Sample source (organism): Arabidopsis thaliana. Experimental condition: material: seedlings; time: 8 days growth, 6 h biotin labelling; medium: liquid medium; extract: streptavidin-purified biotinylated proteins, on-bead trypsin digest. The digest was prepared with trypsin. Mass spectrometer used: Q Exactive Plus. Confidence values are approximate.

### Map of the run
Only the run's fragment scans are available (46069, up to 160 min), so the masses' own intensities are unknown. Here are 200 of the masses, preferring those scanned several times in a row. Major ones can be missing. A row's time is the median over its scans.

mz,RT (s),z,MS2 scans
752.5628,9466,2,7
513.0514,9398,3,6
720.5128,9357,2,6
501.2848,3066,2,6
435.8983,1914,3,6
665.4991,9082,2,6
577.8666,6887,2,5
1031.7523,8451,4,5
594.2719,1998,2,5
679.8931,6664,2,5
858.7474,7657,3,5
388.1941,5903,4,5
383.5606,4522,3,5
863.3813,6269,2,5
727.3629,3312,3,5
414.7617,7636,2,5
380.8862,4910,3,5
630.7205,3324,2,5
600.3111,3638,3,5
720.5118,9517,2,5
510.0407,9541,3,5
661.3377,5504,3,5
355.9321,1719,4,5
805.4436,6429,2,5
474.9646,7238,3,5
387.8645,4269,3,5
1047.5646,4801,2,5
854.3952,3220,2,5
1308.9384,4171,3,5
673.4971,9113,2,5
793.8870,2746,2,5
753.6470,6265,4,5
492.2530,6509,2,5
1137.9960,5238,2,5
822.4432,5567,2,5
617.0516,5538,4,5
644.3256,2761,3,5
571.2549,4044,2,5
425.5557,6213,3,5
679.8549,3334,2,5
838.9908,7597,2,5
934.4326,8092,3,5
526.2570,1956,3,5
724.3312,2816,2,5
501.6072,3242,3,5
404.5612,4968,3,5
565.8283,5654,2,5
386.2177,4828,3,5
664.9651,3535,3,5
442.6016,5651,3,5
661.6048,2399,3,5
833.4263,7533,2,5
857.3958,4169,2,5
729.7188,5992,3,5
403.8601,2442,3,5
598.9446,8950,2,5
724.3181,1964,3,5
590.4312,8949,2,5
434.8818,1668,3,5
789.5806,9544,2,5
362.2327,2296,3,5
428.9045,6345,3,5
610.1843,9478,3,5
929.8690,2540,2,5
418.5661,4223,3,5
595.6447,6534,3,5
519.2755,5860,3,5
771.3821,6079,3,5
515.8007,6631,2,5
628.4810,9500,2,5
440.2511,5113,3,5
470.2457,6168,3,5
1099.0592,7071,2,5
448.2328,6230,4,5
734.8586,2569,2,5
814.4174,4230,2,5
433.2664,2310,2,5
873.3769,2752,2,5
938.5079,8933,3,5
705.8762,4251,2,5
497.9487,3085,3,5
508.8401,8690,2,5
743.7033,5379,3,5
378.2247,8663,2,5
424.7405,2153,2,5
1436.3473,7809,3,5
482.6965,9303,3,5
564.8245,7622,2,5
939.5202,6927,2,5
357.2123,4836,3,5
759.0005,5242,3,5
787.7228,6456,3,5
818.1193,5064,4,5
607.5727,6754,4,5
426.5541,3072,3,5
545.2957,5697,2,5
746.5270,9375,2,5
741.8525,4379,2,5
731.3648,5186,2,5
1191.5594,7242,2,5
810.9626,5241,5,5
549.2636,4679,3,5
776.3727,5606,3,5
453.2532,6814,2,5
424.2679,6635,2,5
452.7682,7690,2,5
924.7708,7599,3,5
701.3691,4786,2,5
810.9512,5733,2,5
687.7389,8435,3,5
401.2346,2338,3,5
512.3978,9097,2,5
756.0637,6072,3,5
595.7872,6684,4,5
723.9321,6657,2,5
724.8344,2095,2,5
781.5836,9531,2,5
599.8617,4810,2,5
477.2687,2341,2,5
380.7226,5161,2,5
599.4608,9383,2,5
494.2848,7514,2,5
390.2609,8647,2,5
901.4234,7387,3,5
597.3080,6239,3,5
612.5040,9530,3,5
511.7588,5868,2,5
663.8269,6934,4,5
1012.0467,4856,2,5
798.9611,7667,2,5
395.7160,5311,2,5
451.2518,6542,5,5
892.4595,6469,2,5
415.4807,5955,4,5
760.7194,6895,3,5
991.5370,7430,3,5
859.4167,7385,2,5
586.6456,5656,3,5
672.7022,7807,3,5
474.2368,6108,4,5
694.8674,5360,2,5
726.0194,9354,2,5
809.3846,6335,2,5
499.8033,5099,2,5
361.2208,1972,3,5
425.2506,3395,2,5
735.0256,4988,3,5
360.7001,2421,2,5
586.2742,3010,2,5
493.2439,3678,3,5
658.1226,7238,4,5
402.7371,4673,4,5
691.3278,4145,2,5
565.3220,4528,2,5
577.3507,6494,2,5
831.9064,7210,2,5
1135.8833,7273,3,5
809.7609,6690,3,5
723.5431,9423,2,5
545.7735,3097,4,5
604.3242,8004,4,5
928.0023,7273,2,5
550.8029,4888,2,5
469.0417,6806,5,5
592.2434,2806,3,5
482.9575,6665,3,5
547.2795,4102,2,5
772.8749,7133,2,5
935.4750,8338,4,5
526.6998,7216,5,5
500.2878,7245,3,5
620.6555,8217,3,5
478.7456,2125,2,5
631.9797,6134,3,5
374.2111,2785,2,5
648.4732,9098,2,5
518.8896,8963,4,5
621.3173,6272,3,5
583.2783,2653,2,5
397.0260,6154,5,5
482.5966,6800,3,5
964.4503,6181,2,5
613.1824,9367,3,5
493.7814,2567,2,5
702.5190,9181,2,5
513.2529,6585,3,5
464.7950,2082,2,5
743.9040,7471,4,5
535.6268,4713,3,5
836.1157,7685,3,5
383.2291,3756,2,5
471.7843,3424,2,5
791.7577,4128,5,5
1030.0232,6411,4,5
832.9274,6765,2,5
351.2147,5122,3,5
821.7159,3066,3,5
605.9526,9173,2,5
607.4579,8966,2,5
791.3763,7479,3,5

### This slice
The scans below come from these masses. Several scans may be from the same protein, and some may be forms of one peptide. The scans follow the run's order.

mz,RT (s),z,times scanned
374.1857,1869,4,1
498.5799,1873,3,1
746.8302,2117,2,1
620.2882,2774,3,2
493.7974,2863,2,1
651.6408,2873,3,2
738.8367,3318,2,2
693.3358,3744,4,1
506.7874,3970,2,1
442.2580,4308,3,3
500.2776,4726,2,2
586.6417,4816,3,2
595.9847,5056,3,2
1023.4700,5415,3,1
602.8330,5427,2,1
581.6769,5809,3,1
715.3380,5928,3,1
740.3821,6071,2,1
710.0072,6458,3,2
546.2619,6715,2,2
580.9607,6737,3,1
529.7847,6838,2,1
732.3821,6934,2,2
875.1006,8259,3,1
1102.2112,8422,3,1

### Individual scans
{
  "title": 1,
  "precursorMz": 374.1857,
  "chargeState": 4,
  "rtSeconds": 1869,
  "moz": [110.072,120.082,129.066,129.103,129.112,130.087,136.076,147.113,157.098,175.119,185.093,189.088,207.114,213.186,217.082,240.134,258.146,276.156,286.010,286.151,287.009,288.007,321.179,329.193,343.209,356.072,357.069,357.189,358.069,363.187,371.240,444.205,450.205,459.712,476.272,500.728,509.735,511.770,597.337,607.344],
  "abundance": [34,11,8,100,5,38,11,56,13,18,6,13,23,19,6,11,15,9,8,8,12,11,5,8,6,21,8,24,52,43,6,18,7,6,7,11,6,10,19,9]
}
Proposed peptide: AGKDYHTSGTISEK, probability 90%
Peak identities: immonium H at 110.072, b2 at 129.066, y1-H2O at 129.103, y1-NH3 at 130.087, immonium Y at 136.076, y1 at 147.113, b3-NH3 at 240.134, y2-H2O at 258.146, y2 at 276.156, y3 at 363.187, b9-H2O^2+ at 450.205, y4 at 476.272, b10-H2O^2+ at 500.728, b10^2+ at 509.735

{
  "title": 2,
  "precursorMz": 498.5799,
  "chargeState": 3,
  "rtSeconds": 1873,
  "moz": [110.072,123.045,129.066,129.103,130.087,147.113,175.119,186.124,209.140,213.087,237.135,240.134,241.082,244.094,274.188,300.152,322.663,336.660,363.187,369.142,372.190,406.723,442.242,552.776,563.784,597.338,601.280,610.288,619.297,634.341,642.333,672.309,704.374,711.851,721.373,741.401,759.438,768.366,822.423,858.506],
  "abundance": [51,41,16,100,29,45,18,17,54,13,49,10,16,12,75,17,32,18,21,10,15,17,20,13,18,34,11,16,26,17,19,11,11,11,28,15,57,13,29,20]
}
Same neutral mass as scan 1, in a different charge state and at about the same time. Shared peaks include that scan's b2, y1 and y3.
Proposed peptide: AGKDYHTSGTISEK, probability 99%
Peak identities: immonium H at 110.072, b2 at 129.066, y1-H2O at 129.103, y1-NH3 at 130.087, y1 at 147.113, b3-NH3 at 240.134, b6^2+ at 336.660, y3 at 363.187, b4 at 372.190, y10-H2O^2+ at 552.776, b12-NH3^2+ at 601.280, y11-H2O^2+ at 610.288, y11^2+ at 619.297, y6 at 634.341, b6 at 672.309, y13^2+ at 711.851, y7 at 721.373, y8 at 822.423

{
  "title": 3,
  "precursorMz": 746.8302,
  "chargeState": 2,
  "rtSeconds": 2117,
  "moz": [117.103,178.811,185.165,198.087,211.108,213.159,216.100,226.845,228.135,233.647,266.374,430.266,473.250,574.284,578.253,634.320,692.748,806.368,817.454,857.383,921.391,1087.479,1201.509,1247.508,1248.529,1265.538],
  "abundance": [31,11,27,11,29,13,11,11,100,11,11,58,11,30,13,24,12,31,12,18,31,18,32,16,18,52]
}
Proposed peptide: VQNTEDGDGM[+15.9949]PSVK, probability 90%
Peak identities: internal NT-H2O at 198.087, b2-NH3 at 211.108, internal NT at 216.100, b2 at 228.135, y4 at 430.266, y6 at 634.320, y8 at 806.368, y9 at 921.391, b12 at 1247.508, y12-NH3 at 1248.529, y12 at 1265.538

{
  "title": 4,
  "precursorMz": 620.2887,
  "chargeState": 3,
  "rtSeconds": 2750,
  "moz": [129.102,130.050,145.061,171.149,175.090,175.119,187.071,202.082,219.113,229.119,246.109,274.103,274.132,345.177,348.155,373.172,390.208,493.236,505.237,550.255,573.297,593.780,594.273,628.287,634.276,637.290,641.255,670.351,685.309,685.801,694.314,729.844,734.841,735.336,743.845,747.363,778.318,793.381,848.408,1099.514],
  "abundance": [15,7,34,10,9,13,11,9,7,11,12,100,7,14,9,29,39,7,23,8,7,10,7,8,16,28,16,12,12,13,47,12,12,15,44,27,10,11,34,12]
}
Proposed peptide: SGEVVNSSGGHTLEN[+0.9840]GSAR, probability 99%
Peak identities: b2 at 145.061, y1 at 175.119, internal GE at 187.071, internal NS at 202.082, internal EV at 229.119, a3 at 246.109, b3 at 274.103, a4 at 345.177, b4 at 373.172, y4 at 390.208, y9^2+ at 493.236, y5 at 505.237, y11^2+ at 550.255, y12^2+ at 593.780, y13-H2O^2+ at 628.287, y6 at 634.276, y13^2+ at 637.290, y14-H2O^2+ at 685.309, y14-NH3^2+ at 685.801, y14^2+ at 694.314, y15-H2O^2+ at 734.841, b15^2+ at 735.336, y15^2+ at 743.845, y7 at 747.363, y16^2+ at 793.381, y8 at 848.408, y11 at 1099.514

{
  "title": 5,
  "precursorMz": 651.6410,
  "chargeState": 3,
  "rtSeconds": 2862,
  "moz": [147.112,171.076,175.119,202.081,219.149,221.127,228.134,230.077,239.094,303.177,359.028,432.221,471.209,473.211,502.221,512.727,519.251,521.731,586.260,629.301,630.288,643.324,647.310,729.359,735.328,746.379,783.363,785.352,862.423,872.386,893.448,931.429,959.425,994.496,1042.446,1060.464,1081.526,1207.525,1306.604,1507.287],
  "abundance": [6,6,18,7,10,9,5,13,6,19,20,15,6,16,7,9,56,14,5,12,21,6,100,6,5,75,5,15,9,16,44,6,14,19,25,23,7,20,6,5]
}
Proposed peptide: NDSRPSQSSTFVQSEQR, probability 99%
Peak identities: y1 at 175.119, a2 at 202.081, internal VQ at 228.134, b2 at 230.077, y2 at 303.177, y3 at 432.221, b9-H2O^2+ at 471.209, b4 at 473.211, y4-NH3 at 502.221, y4 at 519.251, b10-H2O^2+ at 521.731, y5-H2O at 629.301, y5-NH3 at 630.288, y5 at 647.310, y6-NH3 at 729.359, y6 at 746.379, b7 at 785.352, y15^2+ at 862.423, b8 at 872.386, y7 at 893.448, a9 at 931.429, b9 at 959.425, y8 at 994.496, b10-H2O at 1042.446, b10 at 1060.464, y9 at 1081.526, b11 at 1207.525, b12 at 1306.604

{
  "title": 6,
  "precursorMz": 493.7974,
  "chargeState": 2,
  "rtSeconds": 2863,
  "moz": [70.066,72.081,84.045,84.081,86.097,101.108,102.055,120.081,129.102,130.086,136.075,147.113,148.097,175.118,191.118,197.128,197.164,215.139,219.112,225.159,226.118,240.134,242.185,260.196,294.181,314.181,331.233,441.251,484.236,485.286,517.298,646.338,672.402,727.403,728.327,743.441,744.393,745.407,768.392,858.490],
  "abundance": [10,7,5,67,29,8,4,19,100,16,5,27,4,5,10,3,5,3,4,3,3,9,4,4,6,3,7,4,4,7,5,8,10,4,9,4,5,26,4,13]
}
Proposed peptide: KLVEADALK, probability 99%
Peak identities: immonium V at 72.081, immonium E-H2O at 84.045, immonium K-NH3 at 84.081, immonium L/I at 86.097, a1 at 101.108, immonium E at 102.055, y1-H2O at 129.102, y1-NH3 at 130.086, y1 at 147.113, b2-NH3 at 225.159, b2 at 242.185, y2 at 260.196, y3 at 331.233, parent-NH3^2+ at 485.286, y5 at 517.298, y6 at 646.338, b7 at 727.403, y7 at 745.407, y8 at 858.490

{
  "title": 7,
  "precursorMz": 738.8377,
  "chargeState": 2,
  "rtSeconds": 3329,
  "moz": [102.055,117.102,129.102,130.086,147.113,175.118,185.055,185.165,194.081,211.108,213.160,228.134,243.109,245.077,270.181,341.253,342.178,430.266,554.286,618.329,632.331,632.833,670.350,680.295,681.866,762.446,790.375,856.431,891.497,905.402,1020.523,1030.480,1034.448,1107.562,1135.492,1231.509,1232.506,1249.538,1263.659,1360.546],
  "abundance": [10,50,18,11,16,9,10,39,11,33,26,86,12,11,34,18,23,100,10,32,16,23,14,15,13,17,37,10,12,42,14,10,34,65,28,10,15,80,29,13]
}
Relative to scan 3, this peptide measures about 15.98 Da lighter. Shared peaks include scan 3's b2 and y4. Moved by the same mass: scan 3's y6 to 618.329, y8 to 790.375, y9 to 905.402, y12 to 1249.538.
Proposed peptide: VQNTEDGDGMPSVK, probability 99%
Peak identities: immonium E at 102.055, y1-H2O at 129.102, y1-NH3 at 130.086, y1 at 147.113, b2-NH3 at 211.108, b2 at 228.134, internal QN at 243.109, internal ED at 245.077, b3 at 342.178, y4 at 430.266, y6 at 618.329, y13-H2O^2+ at 680.295, y8 at 790.375, y9 at 905.402, y10 at 1034.448, y11 at 1135.492, y12-NH3 at 1232.506, y12 at 1249.538

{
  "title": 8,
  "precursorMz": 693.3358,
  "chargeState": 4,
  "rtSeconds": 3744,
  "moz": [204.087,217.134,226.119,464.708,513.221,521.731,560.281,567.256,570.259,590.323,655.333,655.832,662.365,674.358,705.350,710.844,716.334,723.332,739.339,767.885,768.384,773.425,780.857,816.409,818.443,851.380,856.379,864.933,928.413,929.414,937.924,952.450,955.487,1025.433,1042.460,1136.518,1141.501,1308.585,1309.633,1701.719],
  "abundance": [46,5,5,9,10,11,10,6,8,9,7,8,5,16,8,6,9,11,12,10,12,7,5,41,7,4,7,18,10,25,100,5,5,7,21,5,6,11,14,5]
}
Proposed peptide: SKDRDNPDNPPPQPEQHIDTNLSR, probability 90%
Peak identities: b8^2+ at 464.708, b9-NH3^2+ at 513.221, b9^2+ at 521.731, b10^2+ at 570.259, y5 at 590.323, y11^2+ at 655.333, y11^2+ isotope at 655.832, y6 at 705.350, y12-NH3^2+ at 710.844, b6 at 716.334, y13^2+ at 767.885, y13^2+ isotope at 768.384, y14^2+ at 816.409, y7 at 818.443, y15^2+ at 864.933, b8 at 928.413, y8 at 955.487, b9-NH3 at 1025.433, b9 at 1042.460, y11 at 1309.633

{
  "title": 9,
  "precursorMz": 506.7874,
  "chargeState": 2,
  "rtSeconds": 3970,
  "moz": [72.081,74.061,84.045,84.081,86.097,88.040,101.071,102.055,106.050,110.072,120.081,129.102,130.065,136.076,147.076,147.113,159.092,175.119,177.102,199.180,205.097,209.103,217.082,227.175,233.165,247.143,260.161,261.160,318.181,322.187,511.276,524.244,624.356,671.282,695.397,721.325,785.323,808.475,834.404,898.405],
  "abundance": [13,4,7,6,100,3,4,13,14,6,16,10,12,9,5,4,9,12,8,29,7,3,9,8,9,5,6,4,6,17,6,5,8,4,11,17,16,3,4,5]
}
Proposed peptide: GFLAIQAHR, probability 99%
Peak identities: immonium Q-NH3 at 84.045, immonium L/I at 86.097, immonium Q at 101.071, immonium H at 110.072, immonium F at 120.081, y1 at 175.119, a2 at 177.102, b2 at 205.097, internal AH at 209.103, internal FL-CO at 233.165, internal FL at 261.160, b3 at 318.181, y4 at 511.276, y5 at 624.356, y6 at 695.397, y7 at 808.475

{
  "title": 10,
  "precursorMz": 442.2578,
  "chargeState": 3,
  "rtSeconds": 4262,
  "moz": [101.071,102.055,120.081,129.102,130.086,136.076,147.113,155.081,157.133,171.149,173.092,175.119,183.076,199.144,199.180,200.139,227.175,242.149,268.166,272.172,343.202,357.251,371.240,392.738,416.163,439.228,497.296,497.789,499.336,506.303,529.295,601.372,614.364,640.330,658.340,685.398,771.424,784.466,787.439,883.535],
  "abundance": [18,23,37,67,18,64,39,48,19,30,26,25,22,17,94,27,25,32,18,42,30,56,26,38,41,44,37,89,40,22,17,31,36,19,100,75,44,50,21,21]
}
Proposed peptide: EAIQVVADKVPR, probability 99%
Peak identities: immonium Q at 101.071, a1 at 102.055, a2 at 173.092, y1 at 175.119, b2-H2O at 183.076, y2 at 272.172, y6^2+ at 343.202, y3 at 371.240, y7^2+ at 392.738, y9-H2O^2+ at 497.296, y9-NH3^2+ at 497.789, y4 at 499.336, y9^2+ at 506.303, y5 at 614.364, y6 at 685.398, y7 at 784.466, y8 at 883.535

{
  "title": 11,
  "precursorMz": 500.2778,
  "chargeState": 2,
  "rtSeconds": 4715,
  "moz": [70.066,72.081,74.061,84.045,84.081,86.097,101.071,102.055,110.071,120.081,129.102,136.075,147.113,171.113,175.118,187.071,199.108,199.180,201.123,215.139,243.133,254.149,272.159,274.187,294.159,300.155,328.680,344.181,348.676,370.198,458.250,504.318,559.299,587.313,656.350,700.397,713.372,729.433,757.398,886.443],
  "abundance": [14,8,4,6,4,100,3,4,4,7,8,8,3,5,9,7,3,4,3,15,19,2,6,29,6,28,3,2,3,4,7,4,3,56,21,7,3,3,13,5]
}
Proposed peptide: ADLLPTDVR, probability 99%
Peak identities: immonium P at 70.066, immonium V at 72.081, immonium T at 74.061, immonium L/I at 86.097, internal PT-CO at 171.113, y1 at 175.118, b2 at 187.071, internal PT at 199.108, a3 at 272.159, y2 at 274.187, y5^2+ at 294.159, b3 at 300.155, y5 at 587.313, y6 at 700.397
Likely interfering peptide: IETPTPWR, charge 2, m/z 500.27; its peaks: b2 at 243.133, b3 at 344.181, y3 at 458.250, y4 at 559.299, y5 at 656.350, y6 at 757.398, y7 at 886.443

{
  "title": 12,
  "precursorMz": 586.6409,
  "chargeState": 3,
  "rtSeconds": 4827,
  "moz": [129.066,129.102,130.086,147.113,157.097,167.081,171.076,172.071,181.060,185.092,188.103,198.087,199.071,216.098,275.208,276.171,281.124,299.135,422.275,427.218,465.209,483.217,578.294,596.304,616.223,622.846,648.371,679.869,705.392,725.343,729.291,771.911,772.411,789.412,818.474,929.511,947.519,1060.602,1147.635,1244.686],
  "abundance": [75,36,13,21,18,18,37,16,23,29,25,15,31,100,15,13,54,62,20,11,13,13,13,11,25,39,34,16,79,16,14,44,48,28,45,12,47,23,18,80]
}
Proposed peptide: TNPSNPSIELGPEFKK, probability 99%
Peak identities: y1-H2O at 129.102, y1-NH3 at 130.086, y1 at 147.113, internal PS-CO at 157.097, internal PS-H2O at 167.081, internal PS at 185.092, a2 at 188.103, b2-H2O at 198.087, b2-NH3 at 199.071, b2 at 216.098, y2 at 275.208, internal FK at 276.171, internal NPS-H2O at 281.124, internal NPS at 299.135, y3 at 422.275, internal PSIE at 427.218, internal PSNPS at 483.217, internal PSNPSI at 596.304, y11^2+ at 622.846, y5 at 648.371, y12^2+ at 679.869, y6 at 705.392, y14^2+ at 771.911, y14^2+ isotope at 772.411, y7 at 818.474, y8-H2O at 929.511, y8 at 947.519, y9 at 1060.602, y10 at 1147.635, y11 at 1244.686

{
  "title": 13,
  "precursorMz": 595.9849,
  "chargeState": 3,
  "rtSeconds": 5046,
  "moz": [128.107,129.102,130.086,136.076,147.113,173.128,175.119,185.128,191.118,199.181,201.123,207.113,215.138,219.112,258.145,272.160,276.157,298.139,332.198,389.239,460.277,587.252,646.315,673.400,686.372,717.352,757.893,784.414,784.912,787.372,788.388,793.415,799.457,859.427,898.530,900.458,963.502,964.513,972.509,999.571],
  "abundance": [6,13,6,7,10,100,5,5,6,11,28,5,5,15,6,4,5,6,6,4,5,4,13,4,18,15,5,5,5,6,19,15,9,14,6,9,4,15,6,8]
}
Proposed peptide: TVAYTNHTVLPEALEK, probability 99%
Peak identities: y1-H2O at 129.102, y1-NH3 at 130.086, immonium Y at 136.076, y1 at 147.113, a2 at 173.128, internal AL at 185.128, b2 at 201.123, y2-H2O at 258.145, b3 at 272.160, y2 at 276.157, internal PEA at 298.139, y3 at 389.239, y4 at 460.277, y6 at 686.372, y13^2+ at 757.893, y14-H2O^2+ at 784.414, y14-H2O^2+ isotope at 784.912, b7 at 787.372, y14^2+ at 793.415, y7 at 799.457, y8 at 898.530, y9 at 999.571

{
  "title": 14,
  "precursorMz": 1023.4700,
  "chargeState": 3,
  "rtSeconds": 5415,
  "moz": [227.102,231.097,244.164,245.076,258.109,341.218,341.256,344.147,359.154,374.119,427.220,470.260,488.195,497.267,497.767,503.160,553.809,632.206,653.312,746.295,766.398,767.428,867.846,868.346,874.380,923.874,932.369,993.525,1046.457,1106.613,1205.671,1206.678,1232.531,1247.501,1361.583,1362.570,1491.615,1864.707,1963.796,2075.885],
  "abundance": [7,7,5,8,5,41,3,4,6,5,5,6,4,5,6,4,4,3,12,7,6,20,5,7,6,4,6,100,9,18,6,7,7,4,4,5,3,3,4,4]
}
Proposed peptide: TEQEEEKTAGEEEEDEVIPEPTVEPPK, probability 99%
Peak identities: internal PE at 227.102, b2 at 231.097, y2 at 244.164, internal ED at 245.076, internal EQ at 258.109, y3 at 341.218, internal DEV at 344.147, b3 at 359.154, internal EED at 374.119, internal EPTV at 427.220, y4 at 470.260, b4 at 488.195, y9^2+ at 497.267, internal EEED at 503.160, y10^2+ at 553.809, internal PEPTVE at 653.312, b6 at 746.295, y7 at 767.428, b15^2+ at 867.846, b15^2+ isotope at 868.346, b7 at 874.380, b16^2+ at 932.369, y9 at 993.525, b9 at 1046.457, y10 at 1106.613, y11 at 1205.671, y11 isotope at 1206.678, b11 at 1232.531, b12 at 1361.583, b18 at 2075.885

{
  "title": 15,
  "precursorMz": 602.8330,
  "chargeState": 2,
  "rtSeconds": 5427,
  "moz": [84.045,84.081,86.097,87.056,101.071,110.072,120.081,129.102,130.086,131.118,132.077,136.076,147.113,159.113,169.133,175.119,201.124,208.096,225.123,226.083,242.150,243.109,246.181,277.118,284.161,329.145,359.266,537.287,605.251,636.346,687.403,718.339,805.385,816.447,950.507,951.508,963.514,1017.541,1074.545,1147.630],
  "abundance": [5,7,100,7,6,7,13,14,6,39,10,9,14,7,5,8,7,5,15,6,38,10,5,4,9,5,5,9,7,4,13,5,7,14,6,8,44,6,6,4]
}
Proposed peptide: LQFEAQEIVK, probability 99%
Peak identities: immonium E-H2O at 84.045, immonium K-NH3 at 84.081, immonium L/I at 86.097, immonium Q at 101.071, immonium F at 120.081, y1-H2O at 129.102, y1-NH3 at 130.086, y1 at 147.113, b2-NH3 at 225.123, b2 at 242.150, y2 at 246.181, internal FE at 277.118, internal EAQ at 329.145, y3 at 359.266, y9-H2O^2+ at 537.287, y6 at 687.403, y7 at 816.447, y8 at 963.514, y9-NH3 at 1074.545

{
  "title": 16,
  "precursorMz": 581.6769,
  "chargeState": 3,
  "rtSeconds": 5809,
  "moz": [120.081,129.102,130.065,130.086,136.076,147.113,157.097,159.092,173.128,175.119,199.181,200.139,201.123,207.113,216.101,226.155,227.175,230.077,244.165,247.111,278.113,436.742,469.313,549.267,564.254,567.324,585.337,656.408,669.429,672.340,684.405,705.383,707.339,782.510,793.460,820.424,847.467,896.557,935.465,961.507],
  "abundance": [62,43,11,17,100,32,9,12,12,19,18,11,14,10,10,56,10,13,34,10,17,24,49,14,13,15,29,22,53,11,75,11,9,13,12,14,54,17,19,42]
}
Proposed peptide: RVIESVYNISLPKPK, probability 99%
Peak identities: b2-NH3^2+ at 120.081, y1-H2O at 129.102, y1-NH3 at 130.086, immonium Y at 136.076, y1 at 147.113, internal IS-CO at 173.128, internal IS at 201.123, y2-H2O at 226.155, y2 at 244.165, internal YN at 278.113, y4 at 469.313, b5-H2O at 567.324, b5 at 585.337, a6 at 656.408, y6 at 669.429, b6 at 684.405, y7 at 782.510, b7 at 847.467, y8 at 896.557, b8 at 961.507

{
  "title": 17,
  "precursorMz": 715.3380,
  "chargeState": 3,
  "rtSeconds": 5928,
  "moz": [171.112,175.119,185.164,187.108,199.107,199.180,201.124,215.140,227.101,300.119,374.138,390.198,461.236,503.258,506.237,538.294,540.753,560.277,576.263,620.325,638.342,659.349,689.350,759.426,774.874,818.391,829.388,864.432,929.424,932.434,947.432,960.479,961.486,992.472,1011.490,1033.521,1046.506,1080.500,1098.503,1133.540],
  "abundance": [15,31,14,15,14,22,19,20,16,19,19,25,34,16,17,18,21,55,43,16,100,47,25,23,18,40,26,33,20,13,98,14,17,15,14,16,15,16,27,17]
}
Proposed peptide: RPPWTPEM[+15.9949]SVEELDANEK, probability 99%
Peak identities: internal TP-CO at 171.112, internal SV at 187.108, internal TP at 199.107, internal PE at 227.101, internal PEM[+15.9949] at 374.138, y3 at 390.198, y4 at 461.236, b8^2+ at 506.237, b9-H2O^2+ at 540.753, y5 at 576.263, b5-H2O at 620.325, b5 at 638.342, y6 at 689.350, y7 at 818.391, b7 at 864.432, y8-H2O at 929.424, y8 at 947.432, y9 at 1046.506, b9-H2O at 1080.500, b9 at 1098.503, y10 at 1133.540

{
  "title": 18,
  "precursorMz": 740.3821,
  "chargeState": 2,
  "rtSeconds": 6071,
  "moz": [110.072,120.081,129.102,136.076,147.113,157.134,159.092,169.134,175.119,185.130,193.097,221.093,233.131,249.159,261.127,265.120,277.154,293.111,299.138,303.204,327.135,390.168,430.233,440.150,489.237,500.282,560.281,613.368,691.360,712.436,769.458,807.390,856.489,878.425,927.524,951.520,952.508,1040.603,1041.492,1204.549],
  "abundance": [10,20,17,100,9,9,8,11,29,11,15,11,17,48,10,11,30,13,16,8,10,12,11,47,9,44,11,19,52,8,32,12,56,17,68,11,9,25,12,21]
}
Proposed peptide: YEM[+15.9949]IASGVLPIDR, probability 99%
Peak identities: immonium Y at 136.076, internal IA-CO at 157.134, y1 at 175.119, internal IA at 185.130, internal M[+15.9949]I-CO at 233.131, internal M[+15.9949]I at 261.127, a2 at 265.120, b2 at 293.111, internal EM[+15.9949]I at 390.168, b3 at 440.150, b4-CH4SO at 489.237, y4 at 500.282, y5 at 613.368, y6 at 712.436, y7 at 769.458, y8 at 856.489, y9 at 927.524, y10 at 1040.603

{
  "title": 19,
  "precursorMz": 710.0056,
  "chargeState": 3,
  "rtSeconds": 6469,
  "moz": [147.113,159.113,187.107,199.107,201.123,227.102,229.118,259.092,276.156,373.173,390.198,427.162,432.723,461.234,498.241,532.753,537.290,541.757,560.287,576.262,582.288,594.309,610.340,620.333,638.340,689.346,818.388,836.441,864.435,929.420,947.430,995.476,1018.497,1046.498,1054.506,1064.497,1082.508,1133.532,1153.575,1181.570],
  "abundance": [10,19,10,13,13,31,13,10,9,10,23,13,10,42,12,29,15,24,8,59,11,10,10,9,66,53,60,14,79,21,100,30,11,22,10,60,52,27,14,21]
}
Against scan 17, the neutral mass is about 16.00 Da lighter. Shared peaks include that scan's y3, y4, y5, y6, y7, y8, y9 and y10. Shifted by that mass, divided by the ion's charge: that scan's b8^2+ to 498.241, b9 to 1082.508.
Proposed peptide: RPPWTPEMSVEELDANEK, probability 99%
Peak identities: y1 at 147.113, internal SV-CO at 159.113, internal SV at 187.107, internal TP at 199.107, internal VE-CO at 201.123, internal PE at 227.102, internal VE at 229.118, internal EE at 259.092, y2 at 276.156, y3-NH3 at 373.173, y3 at 390.198, b7^2+ at 432.723, y4 at 461.234, b8^2+ at 498.241, b9-H2O^2+ at 532.753, b4 at 537.290, b9^2+ at 541.757, y5 at 576.262, b10-H2O^2+ at 582.288, b5-H2O at 620.333, b5 at 638.340, y6 at 689.346, y7 at 818.388, a7 at 836.441, b7 at 864.435, y8-H2O at 929.420, y8 at 947.430, b8 at 995.476, y9 at 1046.498, a9 at 1054.506, b9-H2O at 1064.497, b9 at 1082.508, y10 at 1133.532, a10 at 1153.575, b10 at 1181.570

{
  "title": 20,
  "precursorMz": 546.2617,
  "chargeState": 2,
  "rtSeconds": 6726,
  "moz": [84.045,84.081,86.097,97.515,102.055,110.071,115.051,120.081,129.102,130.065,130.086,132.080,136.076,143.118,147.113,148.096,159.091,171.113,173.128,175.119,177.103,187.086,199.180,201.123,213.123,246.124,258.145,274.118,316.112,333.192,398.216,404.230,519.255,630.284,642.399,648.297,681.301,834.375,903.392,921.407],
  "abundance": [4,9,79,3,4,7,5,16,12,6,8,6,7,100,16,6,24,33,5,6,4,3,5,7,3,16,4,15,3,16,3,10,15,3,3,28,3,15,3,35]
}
Proposed peptide: GLSWEDAWK, probability 99%
Peak identities: immonium E-H2O at 84.045, immonium K-NH3 at 84.081, immonium L/I at 86.097, immonium E at 102.055, y1-H2O at 129.102, y1-NH3 at 130.086, a2 at 143.118, y1 at 147.113, immonium W at 159.091, b2 at 171.113, internal LS-CO at 173.128, internal LS at 201.123, internal SW-CO at 246.124, b3 at 258.145, internal SW at 274.118, internal EDA at 316.112, y2 at 333.192, y3 at 404.230, y4 at 519.255, y5-H2O at 630.284, y5 at 648.297, y6 at 834.375, y7-H2O at 903.392, y7 at 921.407

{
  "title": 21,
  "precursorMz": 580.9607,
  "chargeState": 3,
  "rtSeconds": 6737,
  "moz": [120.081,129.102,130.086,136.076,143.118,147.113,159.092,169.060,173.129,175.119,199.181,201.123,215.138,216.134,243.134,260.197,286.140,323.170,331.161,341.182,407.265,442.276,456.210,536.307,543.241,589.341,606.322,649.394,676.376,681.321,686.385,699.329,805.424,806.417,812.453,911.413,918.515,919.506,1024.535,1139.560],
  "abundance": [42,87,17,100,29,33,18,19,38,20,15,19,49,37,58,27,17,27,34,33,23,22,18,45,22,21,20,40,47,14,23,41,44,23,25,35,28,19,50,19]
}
Proposed peptide: EGSISKDPDYLEFLK, probability 99%
Peak identities: immonium F at 120.081, y1-H2O at 129.102, y1-NH3 at 130.086, immonium Y at 136.076, y1 at 147.113, b2-H2O at 169.060, internal SI-CO at 173.129, internal SI at 201.123, internal LE-CO at 215.138, internal SK at 216.134, internal LE at 243.134, y2 at 260.197, internal SKD at 331.161, internal KDP at 341.182, y3 at 407.265, b5-H2O at 456.210, y4 at 536.307, y5 at 649.394, b7-H2O at 699.329, y14^2+ at 806.417, y6 at 812.453, b9-H2O at 911.413, y8 at 1024.535, y9 at 1139.560

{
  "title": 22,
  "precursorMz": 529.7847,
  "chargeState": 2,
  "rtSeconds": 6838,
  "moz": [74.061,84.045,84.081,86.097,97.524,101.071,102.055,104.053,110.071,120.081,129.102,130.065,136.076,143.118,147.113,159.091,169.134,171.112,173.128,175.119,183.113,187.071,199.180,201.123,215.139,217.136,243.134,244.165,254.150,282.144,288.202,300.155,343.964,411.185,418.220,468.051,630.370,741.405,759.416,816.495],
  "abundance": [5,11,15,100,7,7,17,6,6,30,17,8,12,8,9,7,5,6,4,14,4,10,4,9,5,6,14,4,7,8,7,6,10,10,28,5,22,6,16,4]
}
Proposed peptide: EGLEVLGWR, probability 99%
Peak identities: immonium E-H2O at 84.045, immonium L/I at 86.097, a1 at 102.055, internal GL-CO at 143.118, immonium W at 159.091, internal GL at 171.112, y1 at 175.119, b2 at 187.071, internal LE-CO at 215.139, internal LE at 243.134, b3-H2O at 282.144, b3 at 300.155, b4-H2O at 411.185, y3 at 418.220, y5 at 630.370, y6-H2O at 741.405, y6 at 759.416

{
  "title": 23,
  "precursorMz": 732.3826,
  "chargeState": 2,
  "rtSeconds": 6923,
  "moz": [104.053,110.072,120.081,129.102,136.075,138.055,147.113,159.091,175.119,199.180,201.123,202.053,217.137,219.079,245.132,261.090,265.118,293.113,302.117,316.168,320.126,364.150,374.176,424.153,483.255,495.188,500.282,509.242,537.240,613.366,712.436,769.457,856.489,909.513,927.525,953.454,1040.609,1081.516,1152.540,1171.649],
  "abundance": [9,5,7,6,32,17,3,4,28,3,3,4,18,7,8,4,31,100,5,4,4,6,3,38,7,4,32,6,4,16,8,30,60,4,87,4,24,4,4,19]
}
Compared with scan 18, the neutral mass is about 16.00 Da lighter. Shared peaks include scan 18's y1, y4, y5, y6, y7, y8, y9 and y10. Moved by the same mass: that scan's b3 to 424.153.
Proposed peptide: YEMIASGVLPIDR, probability 99%
Peak identities: immonium M at 104.053, immonium Y at 136.075, y1 at 175.119, internal MI-CO at 217.137, internal MI at 245.132, internal EM at 261.090, a2 at 265.118, b2 at 293.113, internal MIA at 316.168, internal EMI at 374.176, b3 at 424.153, y4-NH3 at 483.255, y4 at 500.282, a4 at 509.242, b4 at 537.240, y5 at 613.366, y6 at 712.436, y7 at 769.457, y8 at 856.489, y9-H2O at 909.513, y9 at 927.525, y10 at 1040.609, y11 at 1171.649

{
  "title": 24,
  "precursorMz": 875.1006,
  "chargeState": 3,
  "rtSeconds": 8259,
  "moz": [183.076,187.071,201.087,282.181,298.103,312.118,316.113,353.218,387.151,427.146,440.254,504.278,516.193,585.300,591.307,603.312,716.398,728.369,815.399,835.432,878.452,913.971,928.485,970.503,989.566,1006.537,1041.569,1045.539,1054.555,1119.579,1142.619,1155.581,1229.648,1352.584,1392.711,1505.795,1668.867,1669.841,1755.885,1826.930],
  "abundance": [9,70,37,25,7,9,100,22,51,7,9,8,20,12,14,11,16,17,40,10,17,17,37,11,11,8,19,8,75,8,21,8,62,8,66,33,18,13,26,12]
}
Proposed peptide: DAEAEPALASYLYSTILSHSSLER, probability 99%
Peak identities: internal AE-H2O at 183.076, b2 at 187.071, internal AE at 201.087, internal PAL at 282.181, b3-H2O at 298.103, b3 at 316.113, internal PALA at 353.218, b4 at 387.151, internal PALAS at 440.254, y4 at 504.278, b5 at 516.193, y5 at 591.307, internal PALASY at 603.312, y6 at 728.369, y7 at 815.399, y15^2+ at 878.452, y16^2+ at 913.971, y8 at 928.485, y17^2+ at 970.503, y9 at 1041.569, y19^2+ at 1054.555, y10 at 1142.619, y11 at 1229.648, y12 at 1392.711, y13 at 1505.795, y14 at 1668.867, y15 at 1755.885, y16 at 1826.930

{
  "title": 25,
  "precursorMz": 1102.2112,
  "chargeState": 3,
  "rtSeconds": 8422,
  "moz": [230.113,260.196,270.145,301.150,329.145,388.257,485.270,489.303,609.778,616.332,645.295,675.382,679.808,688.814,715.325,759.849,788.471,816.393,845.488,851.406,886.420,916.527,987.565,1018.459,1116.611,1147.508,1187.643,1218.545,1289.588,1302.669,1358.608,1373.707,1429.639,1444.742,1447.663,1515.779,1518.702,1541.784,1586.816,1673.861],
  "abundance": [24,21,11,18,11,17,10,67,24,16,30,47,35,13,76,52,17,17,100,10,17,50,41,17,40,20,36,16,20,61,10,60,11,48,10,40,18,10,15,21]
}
Proposed peptide: LSSVTQSDEAEAASAAISAAAADAEAAGLWTQIK, probability 99%
Peak identities: internal TQ at 230.113, y2 at 260.196, b3-H2O at 270.145, internal AASA at 301.150, internal AAAD at 329.145, y3 at 388.257, y4 at 489.303, b6 at 616.332, y5 at 675.382, y6 at 788.471, y7 at 845.488, y8 at 916.527, y9 at 987.565, b10 at 1018.459, y10 at 1116.611, b11 at 1147.508, y11 at 1187.643, b12 at 1218.545, b13 at 1289.588, y12 at 1302.669, b14-H2O at 1358.608, y13 at 1373.707, b15-H2O at 1429.639, y14 at 1444.742, b15 at 1447.663, y15 at 1515.779, b16 at 1518.702, y16 at 1586.816, y17 at 1673.861

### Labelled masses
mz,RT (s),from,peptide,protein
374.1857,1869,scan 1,AGKDYHTSGTISEK,UPF3
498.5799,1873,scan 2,AGKDYHTSGTISEK,UPF3
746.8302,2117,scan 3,VQNTEDGDGM[+15.9949]PSVK,LSG1-2
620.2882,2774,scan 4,SGEVVNSSGGHTLEN[+0.9840]GSAR,UPF3
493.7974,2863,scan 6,KLVEADALK,UGP2 (or a close relative)
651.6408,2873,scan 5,NDSRPSQSSTFVQSEQR,UPF3
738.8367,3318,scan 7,VQNTEDGDGMPSVK,LSG1-2
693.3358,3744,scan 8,SKDRDNPDNPPPQPEQHIDTNLSR,UPF3
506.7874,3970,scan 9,GFLAIQAHR,SAT5
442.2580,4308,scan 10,EAIQVVADKVPR,LSG1-2
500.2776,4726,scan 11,ADLLPTDVR,LSG1-2
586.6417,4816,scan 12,TNPSNPSIELGPEFKK,UGP2
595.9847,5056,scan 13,TVAYTNHTVLPEALEK,PHS1 (or a close relative)
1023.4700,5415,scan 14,TEQEEEKTAGEEEEDEVIPEPTVEPPK,PHS1
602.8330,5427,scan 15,LQFEAQEIVK,LSG1-2
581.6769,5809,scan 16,RVIESVYNISLPKPK,LSG1-2
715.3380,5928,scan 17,RPPWTPEM[+15.9949]SVEELDANEK,LSG1-2
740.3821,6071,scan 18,YEM[+15.9949]IASGVLPIDR,LSG1-2
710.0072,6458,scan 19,RPPWTPEMSVEELDANEK,LSG1-2
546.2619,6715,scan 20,GLSWEDAWK,PHS1
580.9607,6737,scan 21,EGSISKDPDYLEFLK,UPF3
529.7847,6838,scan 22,EGLEVLGWR,GLU2
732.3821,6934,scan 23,YEMIASGVLPIDR,LSG1-2
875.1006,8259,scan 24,DAEAEPALASYLYSTILSHSSLER,SAT5
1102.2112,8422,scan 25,LSSVTQSDEAEAASAAISAAAADAEAAGLWTQIK,SAT5

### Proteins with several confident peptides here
- Scans 1, 2, 4, 5, 8 and 21: 5 peptides of Regulator of nonsense transcripts UPF3 (UPF3, Q9FVW4). These scans cover residues 109-123, 274-297, 322-338, 358-371 and 417-435 of its 482 residues.
- Scans 3, 7, 10, 11, 15, 16, 17, 18, 19 and 23: 7 peptides of GTPase LSG1-2 (LSG1-2, Q9SJF1). These scans cover residues 110-127, 208-216, 277-286, 373-385, 391-417 and 562-575 of its 589 residues.
- Scans 6 and 12: 2 peptides of UTP--glucose-1-phosphate uridylyltransferase 2 (UGP2, Q9M9P3). These scans cover residues 306-314 and 387-402 of its 469 residues. 1 of the peptides could also come from a close relative.
- Scans 9, 24 and 25: 3 peptides of Serine acetyltransferase 5 (SAT5, Q42538). These scans cover residues 17-50, 56-79 and 143-151 of its 312 residues.
- Scans 13, 14 and 20: 3 peptides of Alpha-glucan phosphorylase 1 (PHS1, Q9LIB2). These scans cover residues 424-432, 437-452 and 534-560 of its 962 residues. 1 of the peptides could also come from a close relative.